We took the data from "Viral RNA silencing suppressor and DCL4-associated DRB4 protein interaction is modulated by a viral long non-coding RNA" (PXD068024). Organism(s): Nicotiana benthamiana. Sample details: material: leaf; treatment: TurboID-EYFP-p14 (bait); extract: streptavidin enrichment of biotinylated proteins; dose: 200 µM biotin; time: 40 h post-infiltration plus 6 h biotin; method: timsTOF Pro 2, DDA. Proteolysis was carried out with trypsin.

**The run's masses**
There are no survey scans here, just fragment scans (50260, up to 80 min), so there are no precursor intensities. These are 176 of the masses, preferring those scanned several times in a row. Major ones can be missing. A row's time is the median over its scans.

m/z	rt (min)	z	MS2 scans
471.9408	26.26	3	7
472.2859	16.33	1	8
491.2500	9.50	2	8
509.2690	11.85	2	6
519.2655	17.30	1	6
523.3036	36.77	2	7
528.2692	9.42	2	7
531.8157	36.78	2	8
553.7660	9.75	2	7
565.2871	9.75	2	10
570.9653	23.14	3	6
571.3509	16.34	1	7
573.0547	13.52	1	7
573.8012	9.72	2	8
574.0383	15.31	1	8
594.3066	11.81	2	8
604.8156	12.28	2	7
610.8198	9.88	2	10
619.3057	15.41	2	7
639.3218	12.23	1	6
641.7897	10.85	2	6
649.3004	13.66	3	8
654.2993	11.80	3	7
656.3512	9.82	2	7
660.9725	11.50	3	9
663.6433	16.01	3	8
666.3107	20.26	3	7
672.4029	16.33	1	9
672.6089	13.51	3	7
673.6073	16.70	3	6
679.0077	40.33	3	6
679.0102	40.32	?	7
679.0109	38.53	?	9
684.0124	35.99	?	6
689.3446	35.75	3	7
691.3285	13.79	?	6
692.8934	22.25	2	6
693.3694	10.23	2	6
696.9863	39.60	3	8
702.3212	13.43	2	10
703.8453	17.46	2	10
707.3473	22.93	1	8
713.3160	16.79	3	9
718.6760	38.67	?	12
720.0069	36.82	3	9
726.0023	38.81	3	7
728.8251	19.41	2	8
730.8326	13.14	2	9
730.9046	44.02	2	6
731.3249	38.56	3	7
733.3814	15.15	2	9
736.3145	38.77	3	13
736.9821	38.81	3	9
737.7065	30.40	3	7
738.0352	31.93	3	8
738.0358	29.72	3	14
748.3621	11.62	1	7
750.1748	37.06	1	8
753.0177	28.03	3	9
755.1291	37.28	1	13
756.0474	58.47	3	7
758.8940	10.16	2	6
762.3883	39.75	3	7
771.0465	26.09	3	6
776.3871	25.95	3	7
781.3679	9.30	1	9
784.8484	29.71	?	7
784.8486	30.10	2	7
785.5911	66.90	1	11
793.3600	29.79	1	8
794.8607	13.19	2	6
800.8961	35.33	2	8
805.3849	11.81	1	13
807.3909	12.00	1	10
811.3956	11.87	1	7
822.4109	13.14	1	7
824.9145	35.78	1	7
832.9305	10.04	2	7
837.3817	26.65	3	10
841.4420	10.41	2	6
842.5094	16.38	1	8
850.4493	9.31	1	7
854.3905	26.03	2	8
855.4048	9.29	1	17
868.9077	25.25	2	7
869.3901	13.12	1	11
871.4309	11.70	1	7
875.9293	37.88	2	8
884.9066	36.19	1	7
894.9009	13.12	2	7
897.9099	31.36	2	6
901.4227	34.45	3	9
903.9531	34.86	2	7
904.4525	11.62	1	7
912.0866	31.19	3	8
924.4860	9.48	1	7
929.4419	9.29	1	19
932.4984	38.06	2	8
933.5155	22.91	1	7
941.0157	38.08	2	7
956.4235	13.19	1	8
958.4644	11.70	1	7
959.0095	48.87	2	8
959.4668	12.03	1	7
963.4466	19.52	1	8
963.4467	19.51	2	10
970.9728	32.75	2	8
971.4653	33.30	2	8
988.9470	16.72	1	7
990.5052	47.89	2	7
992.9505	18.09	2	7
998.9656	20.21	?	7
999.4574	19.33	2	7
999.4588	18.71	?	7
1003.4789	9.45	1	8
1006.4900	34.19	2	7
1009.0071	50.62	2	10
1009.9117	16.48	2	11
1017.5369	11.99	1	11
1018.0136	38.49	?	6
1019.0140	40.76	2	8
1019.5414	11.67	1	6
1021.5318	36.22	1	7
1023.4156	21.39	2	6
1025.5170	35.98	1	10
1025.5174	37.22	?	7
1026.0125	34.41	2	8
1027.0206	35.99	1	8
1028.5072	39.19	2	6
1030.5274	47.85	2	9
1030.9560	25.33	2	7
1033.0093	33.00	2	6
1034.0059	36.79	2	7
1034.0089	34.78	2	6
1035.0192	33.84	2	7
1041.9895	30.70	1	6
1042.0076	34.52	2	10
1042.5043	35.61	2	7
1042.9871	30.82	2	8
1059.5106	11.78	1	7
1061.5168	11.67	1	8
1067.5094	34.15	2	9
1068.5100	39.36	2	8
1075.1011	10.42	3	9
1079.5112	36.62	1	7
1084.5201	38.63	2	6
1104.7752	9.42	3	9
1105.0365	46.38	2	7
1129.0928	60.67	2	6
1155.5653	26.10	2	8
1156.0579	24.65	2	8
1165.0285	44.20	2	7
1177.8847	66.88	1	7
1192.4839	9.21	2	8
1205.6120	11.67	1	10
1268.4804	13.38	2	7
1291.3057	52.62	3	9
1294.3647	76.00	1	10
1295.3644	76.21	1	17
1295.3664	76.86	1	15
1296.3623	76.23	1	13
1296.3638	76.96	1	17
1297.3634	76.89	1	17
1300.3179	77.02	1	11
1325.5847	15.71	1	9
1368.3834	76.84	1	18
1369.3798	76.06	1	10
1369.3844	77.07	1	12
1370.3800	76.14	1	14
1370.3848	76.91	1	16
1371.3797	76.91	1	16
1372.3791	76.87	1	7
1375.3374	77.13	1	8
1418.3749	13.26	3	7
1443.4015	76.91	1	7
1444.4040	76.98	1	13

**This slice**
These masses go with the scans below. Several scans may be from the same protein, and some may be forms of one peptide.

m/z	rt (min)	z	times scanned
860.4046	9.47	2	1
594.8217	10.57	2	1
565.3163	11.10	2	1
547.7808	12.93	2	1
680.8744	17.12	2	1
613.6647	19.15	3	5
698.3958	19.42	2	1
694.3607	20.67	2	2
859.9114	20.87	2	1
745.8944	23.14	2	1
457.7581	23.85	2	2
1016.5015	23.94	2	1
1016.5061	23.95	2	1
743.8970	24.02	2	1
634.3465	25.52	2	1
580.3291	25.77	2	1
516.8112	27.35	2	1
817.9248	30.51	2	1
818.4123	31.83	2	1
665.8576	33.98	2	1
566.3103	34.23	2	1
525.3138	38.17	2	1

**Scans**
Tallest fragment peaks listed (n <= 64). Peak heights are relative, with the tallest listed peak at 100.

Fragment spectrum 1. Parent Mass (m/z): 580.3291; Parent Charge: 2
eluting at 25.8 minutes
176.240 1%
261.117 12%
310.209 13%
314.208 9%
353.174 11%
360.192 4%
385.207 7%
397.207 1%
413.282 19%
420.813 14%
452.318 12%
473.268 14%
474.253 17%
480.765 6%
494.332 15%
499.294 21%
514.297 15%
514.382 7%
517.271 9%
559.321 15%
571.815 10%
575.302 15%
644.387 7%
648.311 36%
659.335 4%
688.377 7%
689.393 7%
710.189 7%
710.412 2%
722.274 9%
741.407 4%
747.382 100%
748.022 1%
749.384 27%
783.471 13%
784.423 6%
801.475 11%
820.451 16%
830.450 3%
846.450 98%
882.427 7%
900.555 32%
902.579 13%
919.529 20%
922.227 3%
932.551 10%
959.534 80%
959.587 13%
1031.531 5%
Annotation:
ion	m/z
b3	314.208
b4	413.282
b5-18	494.332
y4	517.271
precursor-17(2+)	571.815
y5	648.311
y6	747.382
y7	846.450
y8	959.534
Candidate sequences:
- TVIVVMNEVR [very high]
Protein: Protein LSM12 homolog (LOC104244570, A0A1U7Y2F7, Nicotiana sylvestris)
Another precursor seems to contribute: YPVLLTPTEK, charge 2, m/z 580.83; its peaks: b3 360.192, y4 474.253, y5 575.302, y7 801.475

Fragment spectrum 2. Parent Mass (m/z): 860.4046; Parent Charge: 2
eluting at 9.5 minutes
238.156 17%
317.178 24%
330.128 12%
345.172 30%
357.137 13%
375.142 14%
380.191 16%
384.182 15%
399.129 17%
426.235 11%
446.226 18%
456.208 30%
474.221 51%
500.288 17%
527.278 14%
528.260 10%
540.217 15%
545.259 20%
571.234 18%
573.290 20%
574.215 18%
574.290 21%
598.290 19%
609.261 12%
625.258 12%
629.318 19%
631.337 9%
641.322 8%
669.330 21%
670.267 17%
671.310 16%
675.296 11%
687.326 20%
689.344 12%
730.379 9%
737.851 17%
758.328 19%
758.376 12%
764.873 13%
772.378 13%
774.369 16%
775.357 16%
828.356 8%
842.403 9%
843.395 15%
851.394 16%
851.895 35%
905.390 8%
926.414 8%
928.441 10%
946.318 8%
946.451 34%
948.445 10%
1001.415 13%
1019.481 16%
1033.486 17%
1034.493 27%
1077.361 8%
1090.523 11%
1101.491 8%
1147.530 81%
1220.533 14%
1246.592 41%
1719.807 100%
Annotation:
ion	m/z
b4	345.172
a5	446.226
b5-18	456.208
b5	474.221
y5	500.288
b6	573.290
y6	629.318
b7-18	669.330
b7	687.326
y14(2+)	737.851
y7	758.376
y15-17(2+)	764.873
b8	774.369
y8-17	842.403
b9-18	843.395
precursor-18(2+)	851.394
precursor-17(2+)	851.895
y9-18	928.441
y9	946.451
y10	1033.486
y11	1147.530
b12	1220.533
y12	1246.592
precursor	1719.807
Candidate sequences:
- SSAVEVNSSTEENAPAK [very high]
Protein: COP1-interacting protein 7 (LOC107802626, A0A1S4AY87, Nicotiana tabacum)

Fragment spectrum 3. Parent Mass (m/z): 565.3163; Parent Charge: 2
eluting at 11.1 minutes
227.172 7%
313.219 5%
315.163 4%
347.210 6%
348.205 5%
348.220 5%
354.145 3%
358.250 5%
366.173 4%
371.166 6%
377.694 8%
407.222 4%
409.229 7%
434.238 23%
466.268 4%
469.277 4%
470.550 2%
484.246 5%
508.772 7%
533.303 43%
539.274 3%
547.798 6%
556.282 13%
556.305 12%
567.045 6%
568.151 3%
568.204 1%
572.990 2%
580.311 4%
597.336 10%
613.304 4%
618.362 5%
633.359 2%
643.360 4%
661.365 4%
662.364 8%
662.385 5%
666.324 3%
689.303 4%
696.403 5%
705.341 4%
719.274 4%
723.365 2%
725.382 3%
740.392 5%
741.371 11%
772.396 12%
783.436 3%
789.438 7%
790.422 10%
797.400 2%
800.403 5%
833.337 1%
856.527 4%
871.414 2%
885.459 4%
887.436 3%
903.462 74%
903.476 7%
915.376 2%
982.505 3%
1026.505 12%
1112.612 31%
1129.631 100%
Annotation:
ion	m/z
b2	227.172
a3	313.219
y3	347.210
int NQQ	371.166
y4	434.238
b4	469.277
y9(2+)	508.772
y5	533.303
precursor-18(2+)	556.305
b5-17	580.311
b5	597.336
y6-18	643.360
y6	661.365
b6	696.403
y7-17	772.396
b7	783.436
y8-18	885.459
y8	903.462
precursor	1129.631
Candidate sequences:
- LLNQQVSATR [very high]
Protein: Trafficking protein particle complex subunit 8 isoform X1 (LOC104240097, A0A1U7XQK8, Nicotiana sylvestris)

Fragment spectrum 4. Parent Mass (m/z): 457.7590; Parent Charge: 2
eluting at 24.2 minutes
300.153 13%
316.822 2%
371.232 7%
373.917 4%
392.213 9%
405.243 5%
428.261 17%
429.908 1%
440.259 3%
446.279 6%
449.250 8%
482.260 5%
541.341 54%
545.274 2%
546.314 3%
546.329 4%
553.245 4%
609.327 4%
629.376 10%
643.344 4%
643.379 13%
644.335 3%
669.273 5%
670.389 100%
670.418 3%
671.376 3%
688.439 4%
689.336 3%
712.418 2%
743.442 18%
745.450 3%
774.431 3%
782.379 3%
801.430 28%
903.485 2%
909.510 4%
Annotation:
ion	m/z
int ELG	300.153
y7-18(2+)	392.213
y4	428.261
precursor-17(2+)	449.250
y5	541.341
b6	643.344
y6	670.389
y7	801.430
Candidate sequences:
- LMELGVPR [very high]
Protein: Uncharacterized protein LOC104234966 (LOC104234966, A0A1U7XBA0, Nicotiana sylvestris)

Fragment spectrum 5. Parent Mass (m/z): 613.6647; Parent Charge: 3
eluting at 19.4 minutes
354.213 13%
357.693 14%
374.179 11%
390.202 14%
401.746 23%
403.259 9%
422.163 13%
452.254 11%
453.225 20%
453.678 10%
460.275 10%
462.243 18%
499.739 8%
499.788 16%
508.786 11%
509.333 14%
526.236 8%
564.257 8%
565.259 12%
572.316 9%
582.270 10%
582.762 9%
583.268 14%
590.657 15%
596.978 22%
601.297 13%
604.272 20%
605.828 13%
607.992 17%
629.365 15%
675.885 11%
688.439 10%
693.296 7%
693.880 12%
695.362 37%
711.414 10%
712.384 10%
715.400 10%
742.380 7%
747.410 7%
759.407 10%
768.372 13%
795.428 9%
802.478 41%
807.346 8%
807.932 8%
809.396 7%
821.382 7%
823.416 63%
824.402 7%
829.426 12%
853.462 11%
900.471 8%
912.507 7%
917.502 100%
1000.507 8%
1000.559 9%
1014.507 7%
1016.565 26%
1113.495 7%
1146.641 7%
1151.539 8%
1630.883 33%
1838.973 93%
Annotation: nothing assigned
Candidate sequences: unknown

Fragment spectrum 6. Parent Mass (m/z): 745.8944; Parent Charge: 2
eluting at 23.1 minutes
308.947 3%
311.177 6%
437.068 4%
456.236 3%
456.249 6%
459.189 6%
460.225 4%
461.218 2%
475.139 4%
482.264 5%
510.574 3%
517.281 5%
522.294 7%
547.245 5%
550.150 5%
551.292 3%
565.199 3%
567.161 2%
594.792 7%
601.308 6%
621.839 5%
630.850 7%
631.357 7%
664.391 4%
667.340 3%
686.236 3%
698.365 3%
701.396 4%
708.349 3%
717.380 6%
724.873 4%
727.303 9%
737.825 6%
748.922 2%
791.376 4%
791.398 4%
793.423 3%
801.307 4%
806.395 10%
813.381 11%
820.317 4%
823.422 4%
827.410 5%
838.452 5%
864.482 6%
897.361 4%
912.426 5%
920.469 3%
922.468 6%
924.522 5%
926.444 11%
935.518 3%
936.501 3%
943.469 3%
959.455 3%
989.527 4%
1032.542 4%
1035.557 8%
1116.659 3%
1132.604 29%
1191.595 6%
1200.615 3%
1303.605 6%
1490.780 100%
Annotation:
ion	m/z
b4	456.249
y4	551.292
y10-18(2+)	621.839
y10(2+)	630.850
y10(2+) isotope	631.357
b6	698.365
y6	793.423
b7	827.410
y7	922.468
y8	1035.557
y9	1132.604
Candidate sequences:
- TEKPLEELYNVR [very high]
Protein: Uncharacterized protein LOC104234966 (LOC104234966, A0A1U7XBA0, Nicotiana sylvestris)

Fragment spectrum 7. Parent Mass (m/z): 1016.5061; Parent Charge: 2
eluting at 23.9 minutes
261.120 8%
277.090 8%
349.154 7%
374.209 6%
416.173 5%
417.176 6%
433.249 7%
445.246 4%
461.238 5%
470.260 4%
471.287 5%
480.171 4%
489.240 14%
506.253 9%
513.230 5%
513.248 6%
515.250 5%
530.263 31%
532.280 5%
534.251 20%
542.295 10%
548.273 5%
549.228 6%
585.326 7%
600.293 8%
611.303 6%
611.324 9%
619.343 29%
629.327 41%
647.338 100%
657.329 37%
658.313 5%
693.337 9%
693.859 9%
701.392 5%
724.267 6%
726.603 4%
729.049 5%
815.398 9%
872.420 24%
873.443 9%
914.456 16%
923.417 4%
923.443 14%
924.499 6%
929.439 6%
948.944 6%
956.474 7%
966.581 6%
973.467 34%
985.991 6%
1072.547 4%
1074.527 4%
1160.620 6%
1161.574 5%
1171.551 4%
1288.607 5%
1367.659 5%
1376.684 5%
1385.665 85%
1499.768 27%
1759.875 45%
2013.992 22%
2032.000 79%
Annotation:
ion	m/z
int PYL	374.209
int SPYL	461.238
y4	489.240
b5	534.251
a6	619.343
b6-18	629.327
b6	647.338
y6	657.329
y14(2+)	693.337
y8	815.398
y9	872.420
y18(2+)	923.443
y10	973.467
y13	1288.607
y14-18	1367.659
y14	1385.665
precursor	2032.000
Candidate sequences:
- VSSPYLPESVTGGTPAANER [very high]
Protein: Protein LSM12 homolog (LOC104244570, A0A1U7Y2F7, Nicotiana sylvestris)

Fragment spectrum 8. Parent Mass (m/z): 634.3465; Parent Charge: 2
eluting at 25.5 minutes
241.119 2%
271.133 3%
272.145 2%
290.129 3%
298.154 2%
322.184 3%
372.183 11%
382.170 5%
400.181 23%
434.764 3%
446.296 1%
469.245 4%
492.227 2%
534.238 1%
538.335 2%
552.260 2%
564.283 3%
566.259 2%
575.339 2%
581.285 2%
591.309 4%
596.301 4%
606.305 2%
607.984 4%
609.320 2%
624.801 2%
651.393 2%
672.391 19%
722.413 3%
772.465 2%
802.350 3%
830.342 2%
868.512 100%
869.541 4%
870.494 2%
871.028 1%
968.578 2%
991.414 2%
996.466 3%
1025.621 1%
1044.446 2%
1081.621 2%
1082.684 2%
Annotation:
ion	m/z
b5-18	382.170
b5	400.181
y8(2+)	434.764
y4	446.296
y5	575.339
b7	596.301
int PVPESV	609.320
y6	672.391
y8	868.512
y11	1081.621
Candidate sequences:
- GEGGVPVPESVLK [high]
Protein: 60S ribosomal protein L7-2-like (LOC107826102, A0A1S4D5C4, Nicotiana tabacum)

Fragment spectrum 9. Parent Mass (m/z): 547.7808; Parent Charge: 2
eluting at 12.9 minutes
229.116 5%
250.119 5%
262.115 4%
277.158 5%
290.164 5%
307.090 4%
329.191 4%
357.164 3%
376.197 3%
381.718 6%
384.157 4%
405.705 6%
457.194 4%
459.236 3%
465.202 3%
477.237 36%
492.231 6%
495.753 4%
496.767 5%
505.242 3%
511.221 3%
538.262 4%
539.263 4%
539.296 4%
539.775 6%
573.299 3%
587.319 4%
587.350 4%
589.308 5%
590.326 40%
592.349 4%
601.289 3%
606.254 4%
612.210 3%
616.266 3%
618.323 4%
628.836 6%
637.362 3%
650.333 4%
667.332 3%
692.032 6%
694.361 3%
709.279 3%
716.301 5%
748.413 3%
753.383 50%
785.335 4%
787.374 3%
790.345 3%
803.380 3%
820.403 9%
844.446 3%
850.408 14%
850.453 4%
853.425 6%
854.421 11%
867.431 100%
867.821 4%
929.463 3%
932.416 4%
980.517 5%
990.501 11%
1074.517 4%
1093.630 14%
Annotation:
ion	m/z
y3	376.197
y4-18	459.236
y4	477.237
b4	505.242
precursor-17(2+)	539.263
y5-17	573.299
y5	590.326
b5-17	601.289
b5	618.323
y6	753.383
y7-17	850.408
y7	867.431
y8	980.517
Candidate sequences:
- NINYITSNR [very high]
Protein: COP1-interacting protein 7 (LOC107802626, A0A1S4AY87, Nicotiana tabacum)

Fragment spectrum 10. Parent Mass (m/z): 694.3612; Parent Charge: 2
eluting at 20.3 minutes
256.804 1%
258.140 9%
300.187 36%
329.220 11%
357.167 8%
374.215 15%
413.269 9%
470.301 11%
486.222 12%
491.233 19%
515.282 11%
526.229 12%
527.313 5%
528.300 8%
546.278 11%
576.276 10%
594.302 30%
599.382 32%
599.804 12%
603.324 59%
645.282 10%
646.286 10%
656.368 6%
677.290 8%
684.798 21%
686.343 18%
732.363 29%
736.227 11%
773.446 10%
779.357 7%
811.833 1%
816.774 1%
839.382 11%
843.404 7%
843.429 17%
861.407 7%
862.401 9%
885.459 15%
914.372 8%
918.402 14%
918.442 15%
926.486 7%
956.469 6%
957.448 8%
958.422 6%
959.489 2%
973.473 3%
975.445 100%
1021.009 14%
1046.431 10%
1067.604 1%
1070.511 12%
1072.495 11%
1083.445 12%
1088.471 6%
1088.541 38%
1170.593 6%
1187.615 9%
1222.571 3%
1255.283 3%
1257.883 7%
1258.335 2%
Annotation:
ion	m/z
b3	300.187
b4	413.269
b5	470.301
b6	527.313
y12(2+)	594.302
y6	603.324
b7	656.368
y7	732.363
y8-18	843.404
y8	861.407
y9	918.442
b10	956.469
y10-18	957.448
y10-17	958.422
y10	975.445
y11-18	1070.511
y11	1088.541
y12-17	1170.593
y12	1187.615
Candidate sequences:
- SLVLGGEEGNSIGR [very high]
Protein: ABC-type xenobiotic transporter (LOC107793093, A0A1S4A2P0, Nicotiana tabacum)

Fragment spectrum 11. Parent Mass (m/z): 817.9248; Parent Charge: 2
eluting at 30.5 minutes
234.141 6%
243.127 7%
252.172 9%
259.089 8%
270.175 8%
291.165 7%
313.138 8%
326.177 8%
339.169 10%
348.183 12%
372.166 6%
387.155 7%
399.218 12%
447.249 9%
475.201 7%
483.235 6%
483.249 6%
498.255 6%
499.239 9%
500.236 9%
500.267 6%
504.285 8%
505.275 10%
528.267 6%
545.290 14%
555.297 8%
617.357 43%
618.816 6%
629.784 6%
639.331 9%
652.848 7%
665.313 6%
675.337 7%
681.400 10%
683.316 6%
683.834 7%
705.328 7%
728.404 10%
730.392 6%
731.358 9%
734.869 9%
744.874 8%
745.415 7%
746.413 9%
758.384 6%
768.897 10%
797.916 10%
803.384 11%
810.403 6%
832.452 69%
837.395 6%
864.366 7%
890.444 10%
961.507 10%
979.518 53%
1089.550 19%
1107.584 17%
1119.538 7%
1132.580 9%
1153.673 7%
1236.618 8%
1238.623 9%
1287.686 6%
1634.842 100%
Annotation:
ion	m/z
y2	234.141
b3-18	252.172
int EE	259.089
y3	291.165
y4	348.183
b4	399.218
y5	447.249
int LEEQ	500.236
a5	500.267
y6	504.285
b5	528.267
y11-18(2+)	545.290
y7	617.357
y12(2+)	618.816
y8-17	728.404
y14-17(2+)	731.358
y8	745.415
b7	803.384
y9	832.452
y10-18	961.507
y10	979.518
y11-18	1089.550
y11	1107.584
y12	1236.618
Candidate sequences:
- VGLEEQFSQLGVGGSK [very high]
Protein: PB1 domain-containing protein (LOC107823405, A0A1S4CWY4, Nicotiana tabacum)

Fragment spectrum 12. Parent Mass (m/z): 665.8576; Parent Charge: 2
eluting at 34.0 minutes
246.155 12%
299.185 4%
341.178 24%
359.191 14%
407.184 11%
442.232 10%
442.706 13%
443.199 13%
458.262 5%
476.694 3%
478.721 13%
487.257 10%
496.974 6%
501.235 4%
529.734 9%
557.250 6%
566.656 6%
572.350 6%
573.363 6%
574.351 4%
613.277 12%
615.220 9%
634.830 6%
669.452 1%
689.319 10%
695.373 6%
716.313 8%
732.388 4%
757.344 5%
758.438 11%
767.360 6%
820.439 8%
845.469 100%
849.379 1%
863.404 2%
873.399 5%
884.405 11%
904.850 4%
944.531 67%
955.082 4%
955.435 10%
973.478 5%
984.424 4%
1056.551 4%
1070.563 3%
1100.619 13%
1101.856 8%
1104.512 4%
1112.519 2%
Annotation:
ion	m/z
y2	246.155
y5	572.350
y6	758.438
y7	845.469
b8	873.399
y8	944.531
b9-17	955.435
y10	1100.619
Candidate sequences:
- ETGVVSWNVLAR [very high]
Protein: a variant or close relative of ABC-type xenobiotic transporter (LOC107793093, A0A1S4A2P0, Nicotiana tabacum)

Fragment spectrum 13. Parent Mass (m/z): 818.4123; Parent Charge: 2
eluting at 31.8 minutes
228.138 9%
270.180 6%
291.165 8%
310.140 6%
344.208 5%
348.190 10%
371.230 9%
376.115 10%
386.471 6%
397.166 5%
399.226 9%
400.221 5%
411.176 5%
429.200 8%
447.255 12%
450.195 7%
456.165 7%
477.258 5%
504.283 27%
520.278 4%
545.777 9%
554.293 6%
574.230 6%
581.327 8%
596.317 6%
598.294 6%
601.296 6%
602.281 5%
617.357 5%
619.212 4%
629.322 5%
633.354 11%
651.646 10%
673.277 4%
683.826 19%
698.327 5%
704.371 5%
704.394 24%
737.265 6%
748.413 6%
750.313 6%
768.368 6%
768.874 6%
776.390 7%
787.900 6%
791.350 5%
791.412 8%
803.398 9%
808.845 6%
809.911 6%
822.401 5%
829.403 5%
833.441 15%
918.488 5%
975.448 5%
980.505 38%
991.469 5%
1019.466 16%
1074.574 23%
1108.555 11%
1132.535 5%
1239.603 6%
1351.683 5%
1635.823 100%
Relative to scan 11, this peptide measures about 0.97 Da heavier. Shared peaks include scan 11's b4, b7, y3, y4, y5, y6 and y7. Moved by the same mass: that scan's y9 to 833.441, y10 to 980.505, y11 to 1108.555.
Annotation:
ion	m/z
b3	270.180
y3	291.165
y4	348.190
a4	371.230
b4	399.226
int GLEE	429.200
y5	447.255
y6	504.283
y11-18(2+)	545.777
y7	617.357
y13(2+)	683.826
y15(2+)	768.874
b7	803.398
precursor-17(2+)	809.911
y9	833.441
y10	980.505
a9	991.469
b9	1019.466
y11	1108.555
b10	1132.535
precursor	1635.823
Candidate sequences:
- VGLEEQFSQ[Deamidated]LGVGGSK [high]
Protein: PB1 domain-containing protein (LOC107823405, A0A1S4CWY4, Nicotiana tabacum)

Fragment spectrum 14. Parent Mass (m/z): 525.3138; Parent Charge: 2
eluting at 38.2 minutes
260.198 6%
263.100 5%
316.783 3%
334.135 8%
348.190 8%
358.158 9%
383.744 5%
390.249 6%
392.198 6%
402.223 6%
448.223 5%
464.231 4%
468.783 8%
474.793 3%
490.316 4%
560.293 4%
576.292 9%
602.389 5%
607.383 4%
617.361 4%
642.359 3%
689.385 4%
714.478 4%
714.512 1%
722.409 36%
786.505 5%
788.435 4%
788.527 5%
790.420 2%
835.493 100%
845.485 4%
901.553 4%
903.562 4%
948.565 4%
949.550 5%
Annotation:
ion	m/z
y2	260.198
int YAL	348.190
y8(2+)	474.793
y5	607.383
y6	722.409
y7	835.493
Candidate sequences:
- TLLDYALLK [very high]
Protein: COP1-interacting protein 7 (LOC107802626, A0A1S4AY87, Nicotiana tabacum)

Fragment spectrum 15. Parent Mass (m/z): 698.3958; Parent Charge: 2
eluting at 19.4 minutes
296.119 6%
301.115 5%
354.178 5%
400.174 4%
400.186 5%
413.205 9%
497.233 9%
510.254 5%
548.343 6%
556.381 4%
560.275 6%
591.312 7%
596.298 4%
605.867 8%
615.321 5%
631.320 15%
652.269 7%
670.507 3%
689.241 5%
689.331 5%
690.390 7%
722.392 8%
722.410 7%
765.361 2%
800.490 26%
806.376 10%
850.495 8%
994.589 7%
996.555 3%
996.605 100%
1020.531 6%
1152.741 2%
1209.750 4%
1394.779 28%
Against scan 8, this peptide measures about 128.10 Da heavier. Recurring here: scan 8's b5 and b7. Shifted by that mass: scan 8's y6 to 800.490 (y7 here), y8 to 996.605 (y9 here).
Annotation:
ion	m/z
b4	301.115
b5	400.186
int VPES	413.205
b6	497.233
int PVPES	510.254
y10(2+)	548.343
y5-18	556.381
b7	596.298
y7	800.490
y9	996.605
Candidate sequences:
- GEGGVPVPESVLKK [high]
Protein: 60S ribosomal protein L7-2-like (LOC107826102, A0A1S4D5C4, Nicotiana tabacum)

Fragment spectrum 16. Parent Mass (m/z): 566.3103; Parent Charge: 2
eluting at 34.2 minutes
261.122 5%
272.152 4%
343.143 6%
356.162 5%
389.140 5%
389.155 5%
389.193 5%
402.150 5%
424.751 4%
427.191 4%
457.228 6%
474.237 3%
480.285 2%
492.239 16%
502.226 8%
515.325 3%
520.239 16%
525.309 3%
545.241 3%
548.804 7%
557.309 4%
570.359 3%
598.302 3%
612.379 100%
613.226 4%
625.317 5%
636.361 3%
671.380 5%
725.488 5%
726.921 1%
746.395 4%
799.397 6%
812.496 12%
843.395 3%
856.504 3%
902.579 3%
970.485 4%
Annotation:
ion	m/z
b4-18	389.140
y9(2+)	480.285
a5	492.239
b5-18	502.226
y5	515.325
b5	520.239
precursor-18(2+)	557.309
y6	612.379
y8	812.496
Candidate sequences:
- GDFSLPGAVLR [high]
Protein: Deoxyhypusine synthase (DHS1, Q9SC80, Nicotiana tabacum)

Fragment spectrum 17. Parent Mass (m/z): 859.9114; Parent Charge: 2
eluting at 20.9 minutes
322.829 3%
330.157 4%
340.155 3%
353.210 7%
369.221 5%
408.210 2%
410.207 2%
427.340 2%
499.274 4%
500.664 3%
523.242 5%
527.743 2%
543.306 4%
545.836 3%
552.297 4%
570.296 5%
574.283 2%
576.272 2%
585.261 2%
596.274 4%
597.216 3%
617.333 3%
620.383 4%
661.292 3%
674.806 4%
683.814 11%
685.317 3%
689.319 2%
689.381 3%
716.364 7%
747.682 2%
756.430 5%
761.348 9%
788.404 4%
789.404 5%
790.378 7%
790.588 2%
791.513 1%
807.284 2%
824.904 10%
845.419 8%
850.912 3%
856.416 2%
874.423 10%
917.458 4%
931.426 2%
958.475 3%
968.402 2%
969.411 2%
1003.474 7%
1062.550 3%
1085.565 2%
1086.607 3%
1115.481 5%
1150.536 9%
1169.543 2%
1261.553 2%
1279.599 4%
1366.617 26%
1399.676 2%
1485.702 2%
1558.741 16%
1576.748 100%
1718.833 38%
Annotation:
ion	m/z
y4	408.210
y5	523.242
y12-18(2+)	674.806
y12(2+)	683.814
b7	716.364
y7	761.348
b8	845.419
precursor-18(2+)	850.912
y8-18	856.416
y8	874.423
b9	958.475
y9	1003.474
y10	1150.536
y11-18	1261.553
y11	1279.599
y12	1366.617
b14	1485.702
y14-18	1558.741
y14	1576.748
precursor	1718.833
Candidate sequences:
- AAPISEFEITHDSSSK [very high]
Protein: GTP-binding protein OBGC, chloroplastic (LOC104221333, A0A1U7W0E3, Nicotiana sylvestris)

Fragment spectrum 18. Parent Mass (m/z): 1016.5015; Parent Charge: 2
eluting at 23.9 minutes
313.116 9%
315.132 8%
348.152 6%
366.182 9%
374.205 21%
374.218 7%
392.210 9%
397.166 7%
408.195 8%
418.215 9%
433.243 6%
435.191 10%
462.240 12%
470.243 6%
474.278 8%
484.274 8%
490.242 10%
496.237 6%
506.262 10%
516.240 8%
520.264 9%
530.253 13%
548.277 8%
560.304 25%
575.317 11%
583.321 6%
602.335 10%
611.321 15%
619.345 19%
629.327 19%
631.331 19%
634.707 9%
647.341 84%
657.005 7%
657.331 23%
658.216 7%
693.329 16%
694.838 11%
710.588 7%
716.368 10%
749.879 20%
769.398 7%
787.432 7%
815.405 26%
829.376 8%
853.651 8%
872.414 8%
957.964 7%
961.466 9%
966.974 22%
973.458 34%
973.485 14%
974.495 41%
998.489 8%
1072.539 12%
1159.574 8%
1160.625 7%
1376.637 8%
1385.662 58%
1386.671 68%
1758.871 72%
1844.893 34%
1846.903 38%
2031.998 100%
The same precursor as scan 7 and at about the same time. Shared peaks include that scan's b6, y6, y8, y9, y10, y14 and y14(2+).
Annotation:
ion	m/z
int ANE	315.132
int PYL	374.205
int SSPY	435.191
b5-18	516.240
a6	619.345
b6-18	629.327
b6	647.341
y6	657.331
y14(2+)	693.329
y15(2+)	749.879
y8	815.405
y9	872.414
y19-18(2+)	957.964
y19(2+)	966.974
y10	973.458
y11	1072.539
y12	1159.574
y14	1385.662
y14 isotope	1386.671
y17	1758.871
precursor	2031.998
Candidate sequences:
- VSSPYLPESVTGGTPAANER [very high]
Protein: Protein LSM12 homolog (LOC104244570, A0A1U7Y2F7, Nicotiana sylvestris)

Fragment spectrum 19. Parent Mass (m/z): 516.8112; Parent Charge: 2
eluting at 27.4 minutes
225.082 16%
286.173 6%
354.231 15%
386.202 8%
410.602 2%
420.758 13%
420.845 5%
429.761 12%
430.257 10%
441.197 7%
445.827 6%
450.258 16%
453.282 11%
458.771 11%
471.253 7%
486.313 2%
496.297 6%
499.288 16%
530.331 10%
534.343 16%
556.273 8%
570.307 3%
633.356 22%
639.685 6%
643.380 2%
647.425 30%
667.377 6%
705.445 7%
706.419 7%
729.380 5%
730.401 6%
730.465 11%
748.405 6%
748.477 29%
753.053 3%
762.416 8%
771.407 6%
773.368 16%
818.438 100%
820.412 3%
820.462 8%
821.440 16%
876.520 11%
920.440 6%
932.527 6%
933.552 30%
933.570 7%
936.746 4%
Annotation:
ion	m/z
b4	386.202
y7-18(2+)	429.761
y7-17(2+)	430.257
y8-17(2+)	458.771
b5	499.288
y4	534.343
y5	647.425
y6-18	730.465
y6	748.477
y7	876.520
y8	933.552
Candidate sequences:
- VGQTIIFVR [very high]
Protein: RNA helicase (LOC104247340, A0A1U7YS18, Nicotiana sylvestris)

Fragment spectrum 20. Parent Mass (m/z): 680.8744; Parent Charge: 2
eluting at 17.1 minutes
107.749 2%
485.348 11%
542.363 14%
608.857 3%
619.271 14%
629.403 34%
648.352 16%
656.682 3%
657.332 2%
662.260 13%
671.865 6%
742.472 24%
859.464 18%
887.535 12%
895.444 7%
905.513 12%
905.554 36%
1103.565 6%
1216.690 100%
Annotation:
ion	m/z
y4	485.348
y5	542.363
y11(2+)	608.857
b6	619.271
y6	629.403
precursor-18(2+)	671.865
y7	742.472
y8-18	887.535
y8	905.554
y11	1216.690
Candidate sequences:
- GSPDVYLSGPIKK [very high]
Protein: Zeta-carotene desaturase (LOC104239912, A0A1U7XTJ9, Nicotiana sylvestris)

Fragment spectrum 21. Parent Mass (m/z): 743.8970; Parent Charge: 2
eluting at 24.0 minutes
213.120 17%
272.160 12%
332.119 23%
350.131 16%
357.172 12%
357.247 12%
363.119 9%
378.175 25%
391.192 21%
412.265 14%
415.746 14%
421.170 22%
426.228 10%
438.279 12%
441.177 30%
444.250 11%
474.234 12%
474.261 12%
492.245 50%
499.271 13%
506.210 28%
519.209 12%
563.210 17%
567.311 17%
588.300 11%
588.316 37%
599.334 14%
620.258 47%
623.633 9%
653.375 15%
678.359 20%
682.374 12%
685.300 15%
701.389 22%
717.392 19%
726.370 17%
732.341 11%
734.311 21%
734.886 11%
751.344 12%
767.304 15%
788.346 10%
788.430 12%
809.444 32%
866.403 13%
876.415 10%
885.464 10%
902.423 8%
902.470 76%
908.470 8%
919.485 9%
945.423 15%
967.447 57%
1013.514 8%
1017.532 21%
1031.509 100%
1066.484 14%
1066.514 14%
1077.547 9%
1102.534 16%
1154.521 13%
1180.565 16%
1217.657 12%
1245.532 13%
Annotation:
ion	m/z
b3	272.160
b5-18	438.279
y4	474.261
b6-18	567.311
y5	588.316
y13-18(2+)	678.359
y6	701.389
precursor-18(2+)	734.886
y7	788.430
y8	902.470
b10	1013.514
y9	1031.509
y10	1102.534
Candidate sequences:
- LASLAENSLNAVER [very high]
Protein: ABC-type xenobiotic transporter (LOC107793093, A0A1S4A2P0, Nicotiana tabacum)
Another precursor seems to contribute: EGYAVTFVTDNDR, charge 2, m/z 743.84; its peaks: b3 350.131, b4 421.170, y5 620.258, y7 866.403, y8 967.447, y9 1066.514

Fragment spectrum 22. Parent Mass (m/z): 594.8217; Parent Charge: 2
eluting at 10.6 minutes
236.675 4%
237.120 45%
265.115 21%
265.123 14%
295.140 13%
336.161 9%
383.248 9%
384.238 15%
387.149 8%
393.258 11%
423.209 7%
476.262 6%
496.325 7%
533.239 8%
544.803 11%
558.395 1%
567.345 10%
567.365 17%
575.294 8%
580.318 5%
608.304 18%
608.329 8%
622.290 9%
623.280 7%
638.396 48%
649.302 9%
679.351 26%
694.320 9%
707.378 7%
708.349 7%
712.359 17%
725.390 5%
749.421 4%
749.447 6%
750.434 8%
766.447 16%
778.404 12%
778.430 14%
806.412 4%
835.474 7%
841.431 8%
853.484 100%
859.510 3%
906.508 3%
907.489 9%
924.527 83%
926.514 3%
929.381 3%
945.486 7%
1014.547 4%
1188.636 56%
Annotation:
ion	m/z
a2	237.120
b2	265.115
b3	336.161
y4	496.325
b5-18	533.239
y5	567.365
b6	622.290
y6	638.396
y7-17	749.421
y7	766.447
b8	806.412
y8-18	835.474
y8	853.484
y9-18	906.508
y9-17	907.489
y9	924.527
precursor	1188.636
Candidate sequences:
- TYASQAAIHVK [very high]
Protein: Trafficking protein particle complex subunit 8 isoform X1 (LOC104240097, A0A1U7XQK8, Nicotiana sylvestris)

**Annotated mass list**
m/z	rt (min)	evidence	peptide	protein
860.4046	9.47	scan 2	SSAVEVNSSTEENAPAK	COP1-interacting protein 7 (A0A1S4AY87)
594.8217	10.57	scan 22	TYASQAAIHVK	Trafficking protein particle complex subunit 8 isoform X1 (A0A1U7XQK8)
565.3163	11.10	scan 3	LLNQQVSATR	Trafficking protein particle complex subunit 8 isoform X1 (A0A1U7XQK8)
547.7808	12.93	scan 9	NINYITSNR	COP1-interacting protein 7 (A0A1S4AY87)
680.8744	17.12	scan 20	GSPDVYLSGPIKK	Zeta-carotene desaturase (A0A1U7XTJ9)
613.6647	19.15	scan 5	unassigned	-
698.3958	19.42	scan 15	GEGGVPVPESVLKK	60S ribosomal protein L7-2-like (A0A1S4D5C4)
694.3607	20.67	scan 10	SLVLGGEEGNSIGR	ABC-type xenobiotic transporter (A0A1S4A2P0)
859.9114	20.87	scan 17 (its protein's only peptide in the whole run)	AAPISEFEITHDSSSK	GTP-binding protein OBGC, chloroplastic (A0A1U7W0E3) (rests on one peptide)
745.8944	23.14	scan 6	TEKPLEELYNVR	Uncharacterized protein LOC104234966 (A0A1U7XBA0)
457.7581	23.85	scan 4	LMELGVPR	Uncharacterized protein LOC104234966 (A0A1U7XBA0)
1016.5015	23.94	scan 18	VSSPYLPESVTGGTPAANER	Protein LSM12 homolog (A0A1U7Y2F7)
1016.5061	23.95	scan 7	VSSPYLPESVTGGTPAANER	Protein LSM12 homolog (A0A1U7Y2F7)
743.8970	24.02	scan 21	LASLAENSLNAVER	ABC-type xenobiotic transporter (A0A1S4A2P0)
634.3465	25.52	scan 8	GEGGVPVPESVLK	60S ribosomal protein L7-2-like (A0A1S4D5C4)
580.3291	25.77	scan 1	TVIVVMNEVR	Protein LSM12 homolog (A0A1U7Y2F7)
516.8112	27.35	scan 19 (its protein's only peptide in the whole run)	VGQTIIFVR	RNA helicase (A0A1U7YS18) (rests on one peptide)
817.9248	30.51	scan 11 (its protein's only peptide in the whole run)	VGLEEQFSQLGVGGSK	PB1 domain-containing protein (A0A1S4CWY4) (rests on one peptide)
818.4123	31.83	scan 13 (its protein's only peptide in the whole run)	VGLEEQFSQ[Deamidated]LGVGGSK	PB1 domain-containing protein (A0A1S4CWY4) (rests on one peptide)
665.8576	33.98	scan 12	ETGVVSWNVLAR	a variant or close relative of ABC-type xenobiotic transporter (A0A1S4A2P0)
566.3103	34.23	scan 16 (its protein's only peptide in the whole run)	GDFSLPGAVLR	DHS1 (rests on one peptide)
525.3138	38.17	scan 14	TLLDYALLK	COP1-interacting protein 7 (A0A1S4AY87)

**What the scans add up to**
- Scans 1, 7 and 18: 2 peptides of Protein LSM12 homolog (LOC104244570, A0A1U7Y2F7, Nicotiana sylvestris). These scans cover residues 131-160 of its 179 residues.
- Scans 2, 9 and 14: 3 peptides of COP1-interacting protein 7 (LOC107802626, A0A1S4AY87, Nicotiana tabacum). These scans cover residues 5-13, 407-415 and 762-778 of its 895 residues.
- Scans 3 and 22: 2 peptides of Trafficking protein particle complex subunit 8 isoform X1 (LOC104240097, A0A1U7XQK8, Nicotiana sylvestris). These scans cover residues 291-300 and 593-603 of its 1281 residues.
- Scans 4 and 6: 2 peptides of Uncharacterized protein LOC104234966 (LOC104234966, A0A1U7XBA0, Nicotiana sylvestris). These scans cover residues 40-51 and 61-68 of its 143 residues.
- Scans 8 and 15: 2 peptides of 60S ribosomal protein L7-2-like (LOC107826102, A0A1S4D5C4, Nicotiana tabacum). These scans cover residues 2-15 of its 242 residues.
- Scans 10, 12 and 21: 3 peptides of ABC-type xenobiotic transporter (LOC107793093, A0A1S4A2P0, Nicotiana tabacum) or of its close relatives.